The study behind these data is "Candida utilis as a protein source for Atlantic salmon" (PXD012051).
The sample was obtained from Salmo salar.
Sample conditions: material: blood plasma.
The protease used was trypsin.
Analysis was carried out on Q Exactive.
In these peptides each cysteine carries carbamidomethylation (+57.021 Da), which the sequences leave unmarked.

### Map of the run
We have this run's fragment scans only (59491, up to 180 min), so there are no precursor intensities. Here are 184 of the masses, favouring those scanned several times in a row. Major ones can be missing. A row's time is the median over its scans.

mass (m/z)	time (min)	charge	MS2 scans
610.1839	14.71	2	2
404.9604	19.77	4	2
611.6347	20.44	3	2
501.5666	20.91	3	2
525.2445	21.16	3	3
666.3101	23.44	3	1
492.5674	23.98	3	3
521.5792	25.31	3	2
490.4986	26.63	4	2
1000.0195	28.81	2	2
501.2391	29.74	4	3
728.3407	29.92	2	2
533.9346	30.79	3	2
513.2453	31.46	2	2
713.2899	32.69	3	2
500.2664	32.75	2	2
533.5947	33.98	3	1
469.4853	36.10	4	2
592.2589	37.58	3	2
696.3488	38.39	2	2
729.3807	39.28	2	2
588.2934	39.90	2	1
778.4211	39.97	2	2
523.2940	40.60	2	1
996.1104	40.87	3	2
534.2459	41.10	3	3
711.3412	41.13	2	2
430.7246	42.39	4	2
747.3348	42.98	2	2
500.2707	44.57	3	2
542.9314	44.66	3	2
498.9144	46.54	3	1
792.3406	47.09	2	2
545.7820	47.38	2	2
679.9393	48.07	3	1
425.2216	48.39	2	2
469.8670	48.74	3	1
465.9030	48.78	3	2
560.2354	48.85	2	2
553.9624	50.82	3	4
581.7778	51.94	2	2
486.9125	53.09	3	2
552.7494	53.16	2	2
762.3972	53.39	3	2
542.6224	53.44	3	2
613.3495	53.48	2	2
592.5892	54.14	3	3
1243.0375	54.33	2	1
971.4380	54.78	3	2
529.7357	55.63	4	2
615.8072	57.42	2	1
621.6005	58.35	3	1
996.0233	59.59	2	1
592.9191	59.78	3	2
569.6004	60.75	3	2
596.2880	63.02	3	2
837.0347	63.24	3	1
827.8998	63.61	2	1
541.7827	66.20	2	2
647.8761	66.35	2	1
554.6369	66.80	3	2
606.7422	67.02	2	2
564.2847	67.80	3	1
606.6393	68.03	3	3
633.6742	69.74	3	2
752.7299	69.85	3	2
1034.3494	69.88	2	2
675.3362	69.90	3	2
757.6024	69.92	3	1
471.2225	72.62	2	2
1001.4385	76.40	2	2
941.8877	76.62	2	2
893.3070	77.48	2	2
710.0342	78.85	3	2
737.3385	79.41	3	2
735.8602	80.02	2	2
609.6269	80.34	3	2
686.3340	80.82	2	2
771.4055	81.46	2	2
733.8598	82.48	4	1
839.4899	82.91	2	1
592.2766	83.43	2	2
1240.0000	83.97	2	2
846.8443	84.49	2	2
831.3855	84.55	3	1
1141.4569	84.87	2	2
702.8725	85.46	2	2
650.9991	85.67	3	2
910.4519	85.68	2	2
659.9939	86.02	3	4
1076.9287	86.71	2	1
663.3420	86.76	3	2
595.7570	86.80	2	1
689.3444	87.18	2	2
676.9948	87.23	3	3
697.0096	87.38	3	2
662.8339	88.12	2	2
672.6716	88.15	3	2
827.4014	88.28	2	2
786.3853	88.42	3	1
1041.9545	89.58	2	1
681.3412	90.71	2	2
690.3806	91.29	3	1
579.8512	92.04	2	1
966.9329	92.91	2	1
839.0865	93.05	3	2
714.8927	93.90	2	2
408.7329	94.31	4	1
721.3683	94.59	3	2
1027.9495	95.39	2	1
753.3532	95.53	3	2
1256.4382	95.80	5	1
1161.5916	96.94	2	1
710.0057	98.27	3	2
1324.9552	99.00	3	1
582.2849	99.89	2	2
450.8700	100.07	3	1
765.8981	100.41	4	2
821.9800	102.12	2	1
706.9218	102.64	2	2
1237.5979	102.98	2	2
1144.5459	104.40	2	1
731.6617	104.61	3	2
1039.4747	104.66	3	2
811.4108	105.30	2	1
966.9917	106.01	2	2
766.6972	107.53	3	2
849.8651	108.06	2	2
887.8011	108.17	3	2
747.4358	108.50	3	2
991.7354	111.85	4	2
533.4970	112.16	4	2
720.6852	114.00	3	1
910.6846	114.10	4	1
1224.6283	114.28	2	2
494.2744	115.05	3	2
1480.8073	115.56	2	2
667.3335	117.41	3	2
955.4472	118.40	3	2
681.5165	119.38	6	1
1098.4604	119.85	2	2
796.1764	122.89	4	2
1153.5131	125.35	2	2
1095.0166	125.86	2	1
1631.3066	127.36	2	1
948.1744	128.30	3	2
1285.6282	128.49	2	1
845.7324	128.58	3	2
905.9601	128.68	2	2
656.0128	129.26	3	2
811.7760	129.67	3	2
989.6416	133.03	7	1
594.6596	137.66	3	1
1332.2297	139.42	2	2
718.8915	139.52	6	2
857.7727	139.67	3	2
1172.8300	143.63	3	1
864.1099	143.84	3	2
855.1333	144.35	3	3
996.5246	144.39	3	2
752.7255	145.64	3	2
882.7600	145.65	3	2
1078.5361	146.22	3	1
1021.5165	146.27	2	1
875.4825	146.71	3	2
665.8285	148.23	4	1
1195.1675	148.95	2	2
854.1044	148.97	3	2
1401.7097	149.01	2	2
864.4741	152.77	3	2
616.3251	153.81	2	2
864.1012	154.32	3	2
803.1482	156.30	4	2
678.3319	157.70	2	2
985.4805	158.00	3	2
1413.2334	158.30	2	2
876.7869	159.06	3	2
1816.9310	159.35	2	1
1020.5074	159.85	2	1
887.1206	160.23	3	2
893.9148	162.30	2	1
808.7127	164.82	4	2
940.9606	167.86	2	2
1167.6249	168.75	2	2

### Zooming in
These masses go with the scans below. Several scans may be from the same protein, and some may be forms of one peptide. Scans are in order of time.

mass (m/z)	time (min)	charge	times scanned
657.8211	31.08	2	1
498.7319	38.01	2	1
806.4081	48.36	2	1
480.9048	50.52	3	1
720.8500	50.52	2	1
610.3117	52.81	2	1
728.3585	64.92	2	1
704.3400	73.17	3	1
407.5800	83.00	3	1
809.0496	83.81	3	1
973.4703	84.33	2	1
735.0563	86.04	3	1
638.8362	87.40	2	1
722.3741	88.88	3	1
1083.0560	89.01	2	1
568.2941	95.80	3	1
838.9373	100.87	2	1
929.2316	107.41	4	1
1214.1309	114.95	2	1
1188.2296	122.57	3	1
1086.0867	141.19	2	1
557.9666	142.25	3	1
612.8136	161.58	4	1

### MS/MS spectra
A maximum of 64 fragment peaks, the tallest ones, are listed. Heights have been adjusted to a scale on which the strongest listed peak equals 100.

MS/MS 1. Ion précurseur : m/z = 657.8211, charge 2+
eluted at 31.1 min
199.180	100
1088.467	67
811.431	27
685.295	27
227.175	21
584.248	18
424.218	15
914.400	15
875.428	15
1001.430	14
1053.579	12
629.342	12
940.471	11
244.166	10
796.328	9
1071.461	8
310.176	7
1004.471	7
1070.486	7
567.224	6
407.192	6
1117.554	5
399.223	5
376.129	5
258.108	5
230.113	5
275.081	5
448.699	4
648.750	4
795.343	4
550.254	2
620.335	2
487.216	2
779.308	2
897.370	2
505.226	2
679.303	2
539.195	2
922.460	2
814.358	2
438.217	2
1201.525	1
Candidate peptides:
1. LISSTQTCNYK (99%)
Protein: Apolipoprotein B-100 (LOC106571178, A0A1S3M854)
Fragment annotation:
199.18,a2
227.18,b2
230.11,int. TQ
275.08,int. CN
310.18,y2
376.13,int. TCN
407.19,y3-NH3
424.22,y3
448.70,y7-H2O^2
567.22,y4-NH3
584.25,y4
685.30,y5
795.34,y6-H2O
796.33,y6-NH3
897.37,y7-NH3
914.40,y7
1001.43,y8
1088.47,y9

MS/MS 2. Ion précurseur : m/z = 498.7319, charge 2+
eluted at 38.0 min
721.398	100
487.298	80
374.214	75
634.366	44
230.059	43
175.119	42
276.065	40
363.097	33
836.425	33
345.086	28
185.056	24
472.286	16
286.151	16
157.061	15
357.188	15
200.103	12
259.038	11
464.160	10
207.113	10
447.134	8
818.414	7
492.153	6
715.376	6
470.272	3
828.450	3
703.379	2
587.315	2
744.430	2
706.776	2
Candidate peptides:
1. CDSFIAQR (99%)
Protein: Apolipoprotein B-100 (LOC106571178, A0A1S3M854)
Fragment annotation:
175.12,y1
200.10,int. AQ
276.07,b2
286.15,y2-NH3
345.09,b3-H2O
357.19,y3-NH3
363.10,b3
374.21,y3
470.27,y4-NH3
487.30,y4
492.15,b4-H2O
634.37,y5
721.40,y6
818.41,y7-H2O
836.43,y7

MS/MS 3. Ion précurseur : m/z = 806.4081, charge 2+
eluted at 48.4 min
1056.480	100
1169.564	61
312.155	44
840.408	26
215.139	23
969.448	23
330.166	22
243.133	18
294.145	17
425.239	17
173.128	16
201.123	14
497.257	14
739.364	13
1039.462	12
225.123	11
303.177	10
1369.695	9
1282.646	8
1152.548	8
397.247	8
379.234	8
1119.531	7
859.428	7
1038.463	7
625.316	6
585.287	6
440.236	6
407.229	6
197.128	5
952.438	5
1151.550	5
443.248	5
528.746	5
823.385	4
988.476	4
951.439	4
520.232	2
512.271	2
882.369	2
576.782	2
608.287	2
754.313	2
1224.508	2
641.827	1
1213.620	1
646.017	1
Candidate peptides:
1. ELSILSETNQGHQR (99%)
Protein: Apolipoprotein B-100 (LOC106571178, A0A1S3M854)
Fragment annotation:
173.13,int. LS-CO
201.12,int. LS
215.14,a2
225.12,b2-H2O
243.13,b2
303.18,y2
312.16,b3-H2O
330.17,b3
425.24,b4-H2O
440.24,y3
443.25,b4
497.26,y4
520.23,y9-NH3^2
528.75,y9^2
585.29,y10^2
608.29,y5-NH3
625.32,y5
641.83,y11^2
739.36,y6
823.39,y7-NH3
840.41,y7
951.44,y8-H2O
969.45,y8
1038.46,y9-H2O
1039.46,y9-NH3
1056.48,y9
1151.55,y10-H2O
1152.55,y10-NH3
1169.56,y10
1282.65,y11

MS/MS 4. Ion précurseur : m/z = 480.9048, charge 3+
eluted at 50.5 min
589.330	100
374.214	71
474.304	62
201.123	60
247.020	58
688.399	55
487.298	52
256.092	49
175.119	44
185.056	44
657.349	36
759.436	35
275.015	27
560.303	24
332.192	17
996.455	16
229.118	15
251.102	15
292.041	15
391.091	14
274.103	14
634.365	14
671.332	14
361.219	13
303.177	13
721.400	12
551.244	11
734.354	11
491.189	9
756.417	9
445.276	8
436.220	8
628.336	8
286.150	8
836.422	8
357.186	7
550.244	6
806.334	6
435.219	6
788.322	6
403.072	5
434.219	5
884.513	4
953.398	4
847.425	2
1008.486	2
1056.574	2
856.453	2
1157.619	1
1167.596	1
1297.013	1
Candidate peptides:
1. DLSKCDSFIAQR as its M+1 isotope (99%)
Protein: Apolipoprotein B-100 (LOC106571178, A0A1S3M854)
Fragment annotation:
175.12,y1
201.12,a2
229.12,b2
286.15,y2-NH3
303.18,y2
357.19,y3-NH3
374.21,y3
487.30,y4
491.19,int. SKCD
634.37,y5
721.40,y6
788.32,b7-H2O
806.33,b7
836.42,y7
953.40,b8
996.46,y8

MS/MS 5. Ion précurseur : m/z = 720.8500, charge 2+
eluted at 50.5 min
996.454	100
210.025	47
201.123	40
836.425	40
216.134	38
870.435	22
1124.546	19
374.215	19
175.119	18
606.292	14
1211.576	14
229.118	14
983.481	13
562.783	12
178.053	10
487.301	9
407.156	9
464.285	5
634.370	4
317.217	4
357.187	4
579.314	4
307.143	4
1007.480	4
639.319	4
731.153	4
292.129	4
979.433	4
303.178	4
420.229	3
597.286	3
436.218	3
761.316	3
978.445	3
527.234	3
Candidate peptides:
1. DLSKCDSFIAQR as its M+1 isotope (99%)
Protein: Apolipoprotein B-100 (LOC106571178, A0A1S3M854)
Fragment annotation:
175.12,y1
201.12,a2
216.13,int. SK
229.12,b2
303.18,y2
357.19,y3-NH3
374.22,y3
487.30,y4
562.78,y9^2
597.29,y10-H2O^2
606.29,y10^2
634.37,y5
836.43,y7
978.45,y8-H2O
979.43,y8-NH3
996.45,y8
1124.55,y9
1211.58,y10

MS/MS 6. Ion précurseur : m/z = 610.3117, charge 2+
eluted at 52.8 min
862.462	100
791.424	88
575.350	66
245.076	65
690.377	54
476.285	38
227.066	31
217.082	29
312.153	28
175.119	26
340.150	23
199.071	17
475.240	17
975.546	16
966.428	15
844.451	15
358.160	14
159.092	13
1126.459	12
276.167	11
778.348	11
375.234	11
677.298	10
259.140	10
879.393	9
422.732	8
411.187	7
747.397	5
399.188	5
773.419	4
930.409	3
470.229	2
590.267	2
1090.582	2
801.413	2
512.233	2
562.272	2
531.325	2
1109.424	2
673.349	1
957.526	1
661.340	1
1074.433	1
Candidate peptides:
1. EDIATDVTVTR (99%)
Protein: Apolipoprotein B-100 (LOC106571178, A0A1S3M854)
Fragment annotation:
175.12,y1
217.08,a2
227.07,b2-H2O
245.08,b2
259.14,y2-NH3
276.17,y2
340.15,b3-H2O
358.16,b3
375.23,y3
411.19,b4-H2O
422.73,y8-H2O^2
476.29,y4
512.23,b5-H2O
575.35,y5
673.35,y6-NH3
690.38,y6
773.42,y7-H2O
791.42,y7
844.45,y8-H2O
862.46,y8
957.53,y9-H2O
975.55,y9
1090.58,y10

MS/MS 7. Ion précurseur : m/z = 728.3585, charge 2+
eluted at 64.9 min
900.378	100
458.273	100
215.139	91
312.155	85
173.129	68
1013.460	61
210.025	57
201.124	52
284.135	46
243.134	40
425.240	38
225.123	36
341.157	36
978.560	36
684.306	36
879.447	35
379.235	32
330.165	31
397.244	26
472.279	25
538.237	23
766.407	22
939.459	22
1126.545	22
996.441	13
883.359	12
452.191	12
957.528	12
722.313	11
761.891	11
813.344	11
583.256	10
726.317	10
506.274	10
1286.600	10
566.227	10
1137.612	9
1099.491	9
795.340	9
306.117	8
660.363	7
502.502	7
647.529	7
Against scan 3, this peptide measures about 156.10 Da lighter. Recurring here: scan 3's b2 and b3. Moved by the same mass: scan 3's y3 to 284.14 (y2 here), y4 to 341.16 (y3 here), y6 to 583.26 (y5 here), y7 to 684.31 (y6 here), y8 to 813.34 (y7 here).
Candidate peptides:
1. ELSILSETNQGHQ (99%)
Protein: Apolipoprotein B-100 (LOC106571178, A0A1S3M854)
Fragment annotation:
173.13,int. LS-CO
201.12,int. LS
215.14,a2
225.12,b2-H2O
243.13,b2
284.14,y2
312.16,b3-H2O
330.17,b3
341.16,y3
425.24,b4-H2O
452.19,y4-NH3
566.23,y5-NH3
583.26,y5
684.31,y6
795.34,y7-H2O
813.34,y7
883.36,y8-NH3
900.38,y8
996.44,y9-NH3
1013.46,y9
1126.55,y10

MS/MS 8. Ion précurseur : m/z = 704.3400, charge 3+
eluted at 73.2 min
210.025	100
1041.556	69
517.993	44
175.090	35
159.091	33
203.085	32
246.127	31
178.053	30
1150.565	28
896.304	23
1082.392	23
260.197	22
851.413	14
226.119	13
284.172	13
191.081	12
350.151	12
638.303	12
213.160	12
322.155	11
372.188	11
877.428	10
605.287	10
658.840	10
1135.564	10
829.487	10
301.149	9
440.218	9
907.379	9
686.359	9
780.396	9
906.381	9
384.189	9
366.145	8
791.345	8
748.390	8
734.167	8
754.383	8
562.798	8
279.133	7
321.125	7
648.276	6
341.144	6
Candidate peptides:
1. AMYWAGDKM[Oxidation]PDQVNEVLK (90%)
Protein: Apolipoprotein B-100 (LOC106571178, A0A1S3M854)
Fragment annotation:
159.09,immonium W
175.09,a2
203.09,b2
260.20,y2
301.15,int. GDK
341.14,int. PDQ
366.15,b3
372.19,int. AGDK
658.84,y11^2
748.39,y14-CH4SO^2
780.40,y14^2
829.49,y7
906.38,b8-NH3
907.38,b8-NH3 iso1
1041.56,y9

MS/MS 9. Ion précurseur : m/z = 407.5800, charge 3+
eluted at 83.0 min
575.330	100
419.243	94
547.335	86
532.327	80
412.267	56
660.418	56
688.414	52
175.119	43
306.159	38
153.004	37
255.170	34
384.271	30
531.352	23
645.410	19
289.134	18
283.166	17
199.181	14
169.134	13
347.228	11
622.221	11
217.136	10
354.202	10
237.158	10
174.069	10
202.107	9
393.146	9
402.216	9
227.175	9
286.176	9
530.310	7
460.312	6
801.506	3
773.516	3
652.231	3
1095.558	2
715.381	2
Candidate peptides:
1. RLAAYLILMR as its M+1 isotope (90%)
Protein: Apolipoprotein B-100 (LOC106571178, A0A1S3M854)
Fragment annotation:
175.12,y1
199.18,int. LI-CO
227.18,int. LI
289.13,y2-NH3
306.16,y2
384.27,a4
402.22,y3-NH3
412.27,b4
419.24,y3
532.33,y4
547.34,a5
575.33,b5
645.41,y5
660.42,a6
688.41,b6
801.51,b7

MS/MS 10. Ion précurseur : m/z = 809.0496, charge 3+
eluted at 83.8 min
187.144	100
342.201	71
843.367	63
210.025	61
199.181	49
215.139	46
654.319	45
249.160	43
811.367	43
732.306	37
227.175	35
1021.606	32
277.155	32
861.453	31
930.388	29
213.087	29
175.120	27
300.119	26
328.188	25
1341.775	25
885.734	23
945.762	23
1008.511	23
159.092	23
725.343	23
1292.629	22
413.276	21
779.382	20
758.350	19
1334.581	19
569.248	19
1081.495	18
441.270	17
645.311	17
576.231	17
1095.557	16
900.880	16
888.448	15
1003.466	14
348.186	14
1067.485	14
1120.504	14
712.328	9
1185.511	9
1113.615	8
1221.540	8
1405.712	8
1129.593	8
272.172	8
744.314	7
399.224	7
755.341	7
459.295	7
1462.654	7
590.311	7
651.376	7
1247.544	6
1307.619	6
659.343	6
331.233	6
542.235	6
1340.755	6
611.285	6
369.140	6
Candidate peptides:
1. ILDVLADPTM[Oxidation]ATTHGDYTTMSR (90%)
Protein: Apolipoprotein B-100 (LOC106571178, A0A1S3M854)
Fragment annotation:
175.12,y1
199.18,a2
227.18,b2
328.19,int. LDV
342.20,b3
399.22,int. DVLA
413.28,a4
441.27,b4
744.31,y13^2
758.35,y6
811.37,y15-CH4SO^2
843.37,y15^2
900.88,y16^2
930.39,y8

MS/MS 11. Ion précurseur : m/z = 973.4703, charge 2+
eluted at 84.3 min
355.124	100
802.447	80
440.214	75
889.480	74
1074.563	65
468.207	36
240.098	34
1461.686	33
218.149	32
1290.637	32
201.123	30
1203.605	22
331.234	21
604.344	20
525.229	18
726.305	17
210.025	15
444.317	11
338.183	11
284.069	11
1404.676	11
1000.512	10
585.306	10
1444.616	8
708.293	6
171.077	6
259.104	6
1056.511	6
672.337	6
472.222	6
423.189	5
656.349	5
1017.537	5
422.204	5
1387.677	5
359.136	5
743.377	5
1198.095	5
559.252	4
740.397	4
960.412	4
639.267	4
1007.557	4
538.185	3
Candidate peptides:
1. QQDIGNSEGQSPTCLLAK (99%)
Protein: Apolipoprotein B-100 (LOC106571178, A0A1S3M854)
Fragment annotation:
201.12,y2-NH3
218.15,y2
240.10,b2-NH3
259.10,int. GNS
331.23,y3
355.12,b3-NH3
359.14,int. PTC
444.32,y4
468.21,b4-NH3
472.22,int. PTCL
525.23,b5-NH3
585.31,int. PTCLL
604.34,y5
639.27,b6-NH3
726.31,b7-NH3
802.45,y7
889.48,y8
1000.51,y9-NH3
1017.54,y9
1074.56,y10
1203.61,y11
1290.64,y12
1404.68,y13
1461.69,y14

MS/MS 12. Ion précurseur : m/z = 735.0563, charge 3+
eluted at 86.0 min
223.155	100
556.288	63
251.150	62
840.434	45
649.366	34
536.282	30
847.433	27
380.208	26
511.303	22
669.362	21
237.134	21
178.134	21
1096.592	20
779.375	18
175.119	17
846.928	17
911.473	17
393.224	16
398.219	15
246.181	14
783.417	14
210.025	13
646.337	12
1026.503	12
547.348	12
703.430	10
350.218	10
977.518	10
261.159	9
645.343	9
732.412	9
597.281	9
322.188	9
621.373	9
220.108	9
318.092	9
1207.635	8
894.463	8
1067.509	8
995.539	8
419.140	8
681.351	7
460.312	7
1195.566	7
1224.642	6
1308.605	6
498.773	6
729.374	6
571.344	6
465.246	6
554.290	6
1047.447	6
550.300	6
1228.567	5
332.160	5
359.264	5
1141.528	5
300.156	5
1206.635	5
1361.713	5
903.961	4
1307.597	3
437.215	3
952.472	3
Candidate peptides:
1. HIFLPFSHQTEYGVSTLVK (99%)
Protein: Apolipoprotein B-100 (LOC106571178, A0A1S3M854)
Fragment annotation:
223.16,a2
246.18,y2
251.15,b2
261.16,int. IF
332.16,int. PFS
359.26,y3
380.21,b3-H2O
398.22,b3
460.31,y4
511.30,b4
547.35,y5
554.29,b9^2
597.28,int. PFSHQ
681.35,y12^2
703.43,y7
729.37,prec-NH3^3
779.38,b13^2
846.93,y15^2
847.43,y15^2 iso1
894.46,y16-H2O^2
977.52,y9-H2O
995.54,y9
1096.59,y10
1206.64,y11-H2O
1207.64,y11-NH3
1224.64,y11
1361.71,y12

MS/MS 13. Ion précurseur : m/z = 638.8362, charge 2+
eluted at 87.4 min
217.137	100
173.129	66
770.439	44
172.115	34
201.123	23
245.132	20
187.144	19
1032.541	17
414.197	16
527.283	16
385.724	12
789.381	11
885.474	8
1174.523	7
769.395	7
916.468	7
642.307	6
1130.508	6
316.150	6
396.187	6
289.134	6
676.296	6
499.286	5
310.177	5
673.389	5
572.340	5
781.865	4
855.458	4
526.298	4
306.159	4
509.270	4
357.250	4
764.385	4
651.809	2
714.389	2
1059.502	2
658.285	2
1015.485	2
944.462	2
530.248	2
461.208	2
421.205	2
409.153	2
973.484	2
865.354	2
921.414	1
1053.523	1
Candidate peptides:
1. MIFDPTSQLPK (99%)
Protein: Apolipoprotein B-100 (LOC106571178, A0A1S3M854)
Fragment annotation:
217.14,a2
245.13,b2
357.25,y3
385.72,y7^2
414.20,int. PTSQ
527.28,int. PTSQL
572.34,y5
673.39,y6
770.44,y7
885.47,y8
1015.49,b9-H2O
1032.54,y9

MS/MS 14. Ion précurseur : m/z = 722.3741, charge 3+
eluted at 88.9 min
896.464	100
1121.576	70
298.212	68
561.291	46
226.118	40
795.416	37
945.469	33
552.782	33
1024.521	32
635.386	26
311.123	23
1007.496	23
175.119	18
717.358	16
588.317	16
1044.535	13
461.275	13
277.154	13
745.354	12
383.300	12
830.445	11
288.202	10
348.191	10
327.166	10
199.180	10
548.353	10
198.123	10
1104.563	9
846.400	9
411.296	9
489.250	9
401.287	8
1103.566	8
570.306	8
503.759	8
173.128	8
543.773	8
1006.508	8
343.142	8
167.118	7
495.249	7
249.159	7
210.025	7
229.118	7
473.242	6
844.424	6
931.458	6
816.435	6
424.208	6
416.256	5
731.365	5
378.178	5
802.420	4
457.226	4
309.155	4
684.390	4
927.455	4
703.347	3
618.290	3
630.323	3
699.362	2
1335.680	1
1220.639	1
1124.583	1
Candidate peptides:
1. VTCKVEIDVPQTCSFILR (99%)
Protein: Apolipoprotein B-100 (LOC106571178, A0A1S3M854)
Fragment annotation:
173.13,a2
175.12,y1
198.12,int. PQ-CO
226.12,int. PQ
229.12,int. VE
288.20,y2
309.16,int. PQT-H2O
327.17,int. PQT
343.14,b3-H2O
348.19,int. SFI
401.29,y3
457.23,int. VEID
461.28,int. SFIL
473.24,b8^2
489.25,b4
503.76,y8-H2O^2
548.35,y4
552.78,y9-NH3^2
561.29,y9^2
570.31,b5-H2O
588.32,b5
635.39,y5
717.36,b6
795.42,y6
830.45,b7
896.46,y7
927.46,b8-H2O
945.47,b8
1006.51,y8-H2O
1007.50,y8-NH3
1024.52,y8
1044.54,b9
1103.57,y9-H2O
1104.56,y9-H2O iso1
1121.58,y9
1220.64,y10
1335.68,y11

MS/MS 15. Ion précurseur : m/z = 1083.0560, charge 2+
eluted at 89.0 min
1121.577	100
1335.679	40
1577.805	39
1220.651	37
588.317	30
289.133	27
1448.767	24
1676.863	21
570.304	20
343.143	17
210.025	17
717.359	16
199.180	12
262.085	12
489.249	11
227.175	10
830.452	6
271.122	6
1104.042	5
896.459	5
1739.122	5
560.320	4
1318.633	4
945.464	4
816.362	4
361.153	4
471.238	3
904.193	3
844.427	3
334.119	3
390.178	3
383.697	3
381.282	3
The same neutral mass as scan 14, in a different charge state and at about the same time. Shared peaks include that scan's b5, b6, b7, b8, y7, y9, y10 and y11.
Candidate peptides:
1. VTCKVEIDVPQTCSFILR (90%)
Protein: Apolipoprotein B-100 (LOC106571178, A0A1S3M854)
Fragment annotation:
199.18,int. IL-CO
227.18,int. IL
262.09,int. TC
289.13,int. CK
343.14,b3-H2O
361.15,b3
390.18,int. TCK
471.24,b4-H2O
489.25,b4
560.32,a5
570.30,b5-H2O
588.32,b5
717.36,b6
830.45,b7
896.46,y7
945.46,b8
1121.58,y9
1220.65,y10
1318.63,y11-NH3
1335.68,y11
1448.77,y12
1577.81,y13
1676.86,y14

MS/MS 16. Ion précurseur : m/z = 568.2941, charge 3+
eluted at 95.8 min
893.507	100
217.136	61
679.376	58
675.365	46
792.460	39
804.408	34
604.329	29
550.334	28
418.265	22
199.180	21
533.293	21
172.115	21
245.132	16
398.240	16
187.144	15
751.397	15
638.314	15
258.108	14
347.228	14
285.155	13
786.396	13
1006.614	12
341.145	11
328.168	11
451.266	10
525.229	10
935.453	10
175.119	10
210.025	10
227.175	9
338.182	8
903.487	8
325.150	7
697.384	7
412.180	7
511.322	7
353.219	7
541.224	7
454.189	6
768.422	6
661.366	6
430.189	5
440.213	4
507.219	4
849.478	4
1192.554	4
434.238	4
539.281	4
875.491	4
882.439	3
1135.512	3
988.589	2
Candidate peptides:
1. IIGNIGEAMEAADATVK (99%)
Protein: Apolipoprotein B-100 (LOC106571178, A0A1S3M854)
Fragment annotation:
199.18,a2
227.18,b2
258.11,int. GEA
285.16,int. IGN
338.18,y7^2
347.23,y3
398.24,b4
418.27,y4
511.32,b5
533.29,y5
550.33,b6-H2O
604.33,y6
675.37,y7
679.38,b7-H2O
697.38,b7
751.40,b8-NH3
768.42,b8
786.40,y8-H2O
804.41,y8
882.44,b9-NH3
935.45,y9
1192.55,y12

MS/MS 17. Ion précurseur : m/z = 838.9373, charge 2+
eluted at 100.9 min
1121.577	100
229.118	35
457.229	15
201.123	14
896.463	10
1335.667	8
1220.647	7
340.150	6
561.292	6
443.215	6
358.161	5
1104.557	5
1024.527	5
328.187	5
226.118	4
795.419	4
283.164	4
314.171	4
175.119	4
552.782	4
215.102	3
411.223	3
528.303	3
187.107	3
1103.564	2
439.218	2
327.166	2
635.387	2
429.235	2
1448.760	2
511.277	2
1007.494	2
Relative to scan 15, the neutral mass is about 488.24 Da lighter. Shared peaks include that scan's y7, y9, y10, y11 and y12. Moved by the same mass: scan 15's b6 to 229.12 (b2 here), b8 to 457.23 (b4 here).
Candidate peptides:
1. VEIDVPQTCSFILR (99%)
Protein: Apolipoprotein B-100 (LOC106571178, A0A1S3M854)
Fragment annotation:
175.12,y1
187.11,int. DV-CO
201.12,a2
215.10,int. DV
226.12,int. PQ
229.12,b2
327.17,int. PQT
328.19,int. IDV
340.15,int. EID-H2O
358.16,int. EID
429.24,a4
439.22,b4-H2O
457.23,b4
552.78,y9-NH3^2
561.29,y9^2
635.39,y5
795.42,y6
896.46,y7
1007.49,y8-NH3
1024.53,y8
1103.56,y9-H2O
1104.56,y9-NH3
1121.58,y9
1220.65,y10
1335.67,y11
1448.76,y12

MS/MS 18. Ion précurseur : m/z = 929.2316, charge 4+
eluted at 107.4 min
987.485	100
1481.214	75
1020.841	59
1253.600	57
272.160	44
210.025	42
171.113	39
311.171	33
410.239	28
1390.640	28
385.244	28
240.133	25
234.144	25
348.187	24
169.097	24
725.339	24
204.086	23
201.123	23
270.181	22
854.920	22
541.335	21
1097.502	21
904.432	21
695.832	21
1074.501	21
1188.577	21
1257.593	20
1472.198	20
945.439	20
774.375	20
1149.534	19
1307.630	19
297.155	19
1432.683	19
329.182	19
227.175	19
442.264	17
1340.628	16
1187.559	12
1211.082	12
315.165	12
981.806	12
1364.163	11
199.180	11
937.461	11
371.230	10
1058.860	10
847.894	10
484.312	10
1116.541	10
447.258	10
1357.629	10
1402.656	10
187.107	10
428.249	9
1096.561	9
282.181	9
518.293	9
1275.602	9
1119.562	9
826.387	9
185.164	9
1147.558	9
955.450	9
Candidate peptides:
1. GIVSALIVPALEEEKNKDMATLHGVCGTNFAVNSK as its M+1 isotope (80%)
2. GIVSALIVPALEEEKN[Deamidated]KDMATLHGVCGTNFAVNSK (10%)
Protein: Apolipoprotein B-100 (LOC106571178, A0A1S3M854)
Fragment annotation for the first candidate:
171.11,b2
234.14,y2
270.18,b3
272.16,int. SAL
282.18,int. PAL
348.19,y3
371.23,int. IVSA
385.24,int. SALI
410.24,b5-H2O
428.25,b5
447.26,y4
518.29,y5
541.34,b6
695.83,y13^2
937.46,y9
987.49,y27^3
1097.50,y10
1119.56,y31^3
1211.08,y22^2
1253.60,y12
1275.60,y23^2
1390.64,y13
1472.20,y27-NH3^2

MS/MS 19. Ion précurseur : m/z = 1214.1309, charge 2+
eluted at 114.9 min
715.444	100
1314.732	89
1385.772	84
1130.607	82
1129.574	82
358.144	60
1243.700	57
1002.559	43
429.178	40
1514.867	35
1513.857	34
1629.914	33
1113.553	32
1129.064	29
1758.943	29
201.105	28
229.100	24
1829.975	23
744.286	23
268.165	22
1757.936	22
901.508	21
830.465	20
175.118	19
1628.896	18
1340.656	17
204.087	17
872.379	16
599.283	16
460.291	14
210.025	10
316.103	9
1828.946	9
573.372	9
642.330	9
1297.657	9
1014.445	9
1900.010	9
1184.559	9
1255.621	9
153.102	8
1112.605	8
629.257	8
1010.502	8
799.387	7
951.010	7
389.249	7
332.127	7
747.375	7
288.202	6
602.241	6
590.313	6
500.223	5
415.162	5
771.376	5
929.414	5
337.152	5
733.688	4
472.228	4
Candidate peptides:
1. GLPMEAAEDKAAIQTADAALATLR (99%)
Protein: Apolipoprotein B-100 (LOC106571178, A0A1S3M854)
Fragment annotation:
153.10,b2-H2O
175.12,y1
201.11,int. PM-CO
229.10,int. PM
268.17,b3
288.20,y2
332.13,int. MEA
358.14,int. PME
389.25,y3
429.18,int. PMEA
460.29,y4
573.37,y5
599.28,b6
629.26,int. PMEAAE
715.44,y7
799.39,b16^2
830.47,y8
901.51,y9
1002.56,y10
1112.61,y11-H2O
1129.06,y22^2
1130.61,y11
1184.56,b12
1243.70,y12
1297.66,b13
1314.73,y13
1385.77,y14
1513.86,y15
1514.87,y15 iso1
1628.90,y16
1757.94,y17
1758.94,y17 iso1
1900.01,y19

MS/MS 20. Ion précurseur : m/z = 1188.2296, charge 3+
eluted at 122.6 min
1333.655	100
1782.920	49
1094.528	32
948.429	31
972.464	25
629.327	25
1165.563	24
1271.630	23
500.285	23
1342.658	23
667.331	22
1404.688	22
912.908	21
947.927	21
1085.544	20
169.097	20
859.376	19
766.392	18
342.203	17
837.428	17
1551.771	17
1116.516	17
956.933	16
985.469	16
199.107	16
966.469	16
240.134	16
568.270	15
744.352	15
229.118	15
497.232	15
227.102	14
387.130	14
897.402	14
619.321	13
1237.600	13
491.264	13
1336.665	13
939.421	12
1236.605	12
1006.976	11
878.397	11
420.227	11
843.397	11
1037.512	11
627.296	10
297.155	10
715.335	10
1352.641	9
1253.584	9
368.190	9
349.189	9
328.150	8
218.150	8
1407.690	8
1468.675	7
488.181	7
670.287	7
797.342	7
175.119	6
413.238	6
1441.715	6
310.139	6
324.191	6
Candidate peptides:
1. TPECSLSEVIHVDTEGSAVFAPAAGAEAFQAAMAK (99%)
Protein: Apolipoprotein B-100 (LOC106571178, A0A1S3M854)
Fragment annotation:
169.10,int. AP
199.11,b2
218.15,y2
227.10,int. PE
229.12,int. EV
240.13,int. APA
297.16,int. PAAG
310.14,b3-H2O
324.19,int. EVI-H2O
328.15,b3
342.20,int. EVI
349.19,y3
368.19,int. PAAGA
387.13,int. PEC
420.23,y4
488.18,b4
491.26,y5
497.23,int. PAAGAE
619.32,y6
627.30,b11^2
667.33,y14^2
670.29,b6-H2O
766.39,y7
837.43,y8
947.93,b18-H2O^2
948.43,b18-H2O^2 iso1
956.93,b18^2
966.47,y9
1037.51,y10
1094.53,y11
1116.52,b10
1165.56,y12
1236.61,y13
1237.60,y13 iso1
1253.58,b11
1271.63,y26-H2O^2
1333.66,y14
1352.64,b12
1404.69,y15
1551.77,y16

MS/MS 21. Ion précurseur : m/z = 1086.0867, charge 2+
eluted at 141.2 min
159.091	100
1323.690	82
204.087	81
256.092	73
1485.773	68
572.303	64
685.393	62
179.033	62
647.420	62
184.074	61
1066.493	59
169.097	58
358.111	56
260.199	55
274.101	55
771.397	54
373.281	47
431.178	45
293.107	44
Candidate peptides:
1. GSELKGIAQYAAMYAEILLK as its M+2 isotope (80%)
2. GSELKGIAQ[Deamidated]YAAMYAEILLK as its M+1 isotope (10%)
Protein: Apolipoprotein B-100 (LOC106571178, A0A1S3M854)
Fragment annotation for the first candidate:
256.09,b3-H2O
260.20,y2
274.10,b3
373.28,y3
572.30,b6
685.39,b7

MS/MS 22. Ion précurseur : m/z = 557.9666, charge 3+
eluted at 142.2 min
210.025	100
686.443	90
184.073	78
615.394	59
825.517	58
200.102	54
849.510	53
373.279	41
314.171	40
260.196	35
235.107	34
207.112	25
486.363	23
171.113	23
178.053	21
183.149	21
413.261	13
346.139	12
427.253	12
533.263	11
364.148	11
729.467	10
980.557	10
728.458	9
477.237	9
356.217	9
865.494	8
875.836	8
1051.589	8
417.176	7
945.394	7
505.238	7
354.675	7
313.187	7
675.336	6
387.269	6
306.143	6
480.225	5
Candidate peptides:
1. GIAQYAAM[Oxidation]YAEILLK as its M+1 isotope (99%)
Protein: Apolipoprotein B-100 (LOC106571178, A0A1S3M854)
Fragment annotation:
171.11,b2
260.20,y2
306.14,int. YAA
313.19,int. IAQ
314.17,int. AEI
346.14,int. YAE-H2O
356.22,int. EIL
364.15,int. YAE
373.28,y3
427.25,int. AEIL
486.36,y4
533.26,b5
675.34,b7
686.44,y6
849.51,y7

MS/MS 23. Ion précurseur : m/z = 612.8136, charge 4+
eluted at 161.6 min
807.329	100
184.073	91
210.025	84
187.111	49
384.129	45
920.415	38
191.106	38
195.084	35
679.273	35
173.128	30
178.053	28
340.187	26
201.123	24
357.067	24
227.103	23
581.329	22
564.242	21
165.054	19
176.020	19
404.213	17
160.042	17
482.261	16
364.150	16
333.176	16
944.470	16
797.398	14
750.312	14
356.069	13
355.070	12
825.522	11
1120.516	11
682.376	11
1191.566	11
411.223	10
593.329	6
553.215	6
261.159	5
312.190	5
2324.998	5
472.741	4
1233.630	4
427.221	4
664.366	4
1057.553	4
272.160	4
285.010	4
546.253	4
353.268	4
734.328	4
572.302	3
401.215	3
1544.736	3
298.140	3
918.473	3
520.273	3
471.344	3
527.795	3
Candidate peptides:
1. VTPEIAAVSEFLASLLGADCAGEK (99%)
Protein: Apolipoprotein B-100 (LOC106571178, A0A1S3M854)
Fragment annotation:
173.13,a2
201.12,b2
272.16,int. LAS
333.18,y3
340.19,int. PEI
364.15,int. SEF
404.21,y4
411.22,int. PEIA
427.22,b4
482.26,int. PEIAA
564.24,y5
581.33,int. PEIAAV
593.33,b6-H2O
664.37,b7-H2O
679.27,y6
682.38,b7
750.31,y7
807.33,y8
920.42,y9
1120.52,y11
1191.57,y12

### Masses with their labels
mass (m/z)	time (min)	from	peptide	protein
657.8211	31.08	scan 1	LISSTQTCNYK	Apolipoprotein B-100 (A0A1S3M854)
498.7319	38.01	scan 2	CDSFIAQR	Apolipoprotein B-100 (A0A1S3M854)
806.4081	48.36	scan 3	ELSILSETNQGHQR	Apolipoprotein B-100 (A0A1S3M854)
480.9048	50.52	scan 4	DLSKCDSFIAQR as its M+1 isotope	Apolipoprotein B-100 (A0A1S3M854)
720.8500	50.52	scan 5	DLSKCDSFIAQR as its M+1 isotope	Apolipoprotein B-100 (A0A1S3M854)
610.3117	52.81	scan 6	EDIATDVTVTR	Apolipoprotein B-100 (A0A1S3M854)
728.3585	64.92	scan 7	ELSILSETNQGHQ	Apolipoprotein B-100 (A0A1S3M854)
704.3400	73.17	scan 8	AMYWAGDKM[Oxidation]PDQVNEVLK	Apolipoprotein B-100 (A0A1S3M854)
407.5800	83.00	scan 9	RLAAYLILMR as its M+1 isotope	Apolipoprotein B-100 (A0A1S3M854)
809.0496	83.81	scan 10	ILDVLADPTM[Oxidation]ATTHGDYTTMSR	Apolipoprotein B-100 (A0A1S3M854)
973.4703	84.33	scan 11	QQDIGNSEGQSPTCLLAK	Apolipoprotein B-100 (A0A1S3M854)
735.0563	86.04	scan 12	HIFLPFSHQTEYGVSTLVK	Apolipoprotein B-100 (A0A1S3M854)
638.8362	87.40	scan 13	MIFDPTSQLPK	Apolipoprotein B-100 (A0A1S3M854)
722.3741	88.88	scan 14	VTCKVEIDVPQTCSFILR	Apolipoprotein B-100 (A0A1S3M854)
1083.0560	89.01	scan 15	VTCKVEIDVPQTCSFILR	Apolipoprotein B-100 (A0A1S3M854)
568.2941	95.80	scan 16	IIGNIGEAMEAADATVK	Apolipoprotein B-100 (A0A1S3M854)
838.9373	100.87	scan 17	VEIDVPQTCSFILR	Apolipoprotein B-100 (A0A1S3M854)
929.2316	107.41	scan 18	GIVSALIVPALEEEKNKDMATLHGVCGTNFAVNSK as its M+1 isotope (uncertain)	Apolipoprotein B-100 (A0A1S3M854)
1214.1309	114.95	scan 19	GLPMEAAEDKAAIQTADAALATLR	Apolipoprotein B-100 (A0A1S3M854)
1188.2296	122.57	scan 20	TPECSLSEVIHVDTEGSAVFAPAAGAEAFQAAMAK	Apolipoprotein B-100 (A0A1S3M854)
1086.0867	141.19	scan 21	GSELKGIAQYAAMYAEILLK as its M+2 isotope (uncertain)	Apolipoprotein B-100 (A0A1S3M854)
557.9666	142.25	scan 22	GIAQYAAM[Oxidation]YAEILLK as its M+1 isotope	Apolipoprotein B-100 (A0A1S3M854)
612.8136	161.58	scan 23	VTPEIAAVSEFLASLLGADCAGEK	Apolipoprotein B-100 (A0A1S3M854)

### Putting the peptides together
- Scans 1, 2, 3, 4, 5, 6, 7, 8, 9, 10, 11, 12, 13, 14, 15, 16, 17, 18, 19, 20, 21, 22 and 23: 21 peptides of Apolipoprotein B-100 (LOC106571178, A0A1S3M854). These scans cover residues 19-36, 68-120, 151-208, 227-237, 254-272, 297-334, 449-472, 481-497, 548-557, 615-636, 655-665, 713-730 and 786-805 of its 3313 residues.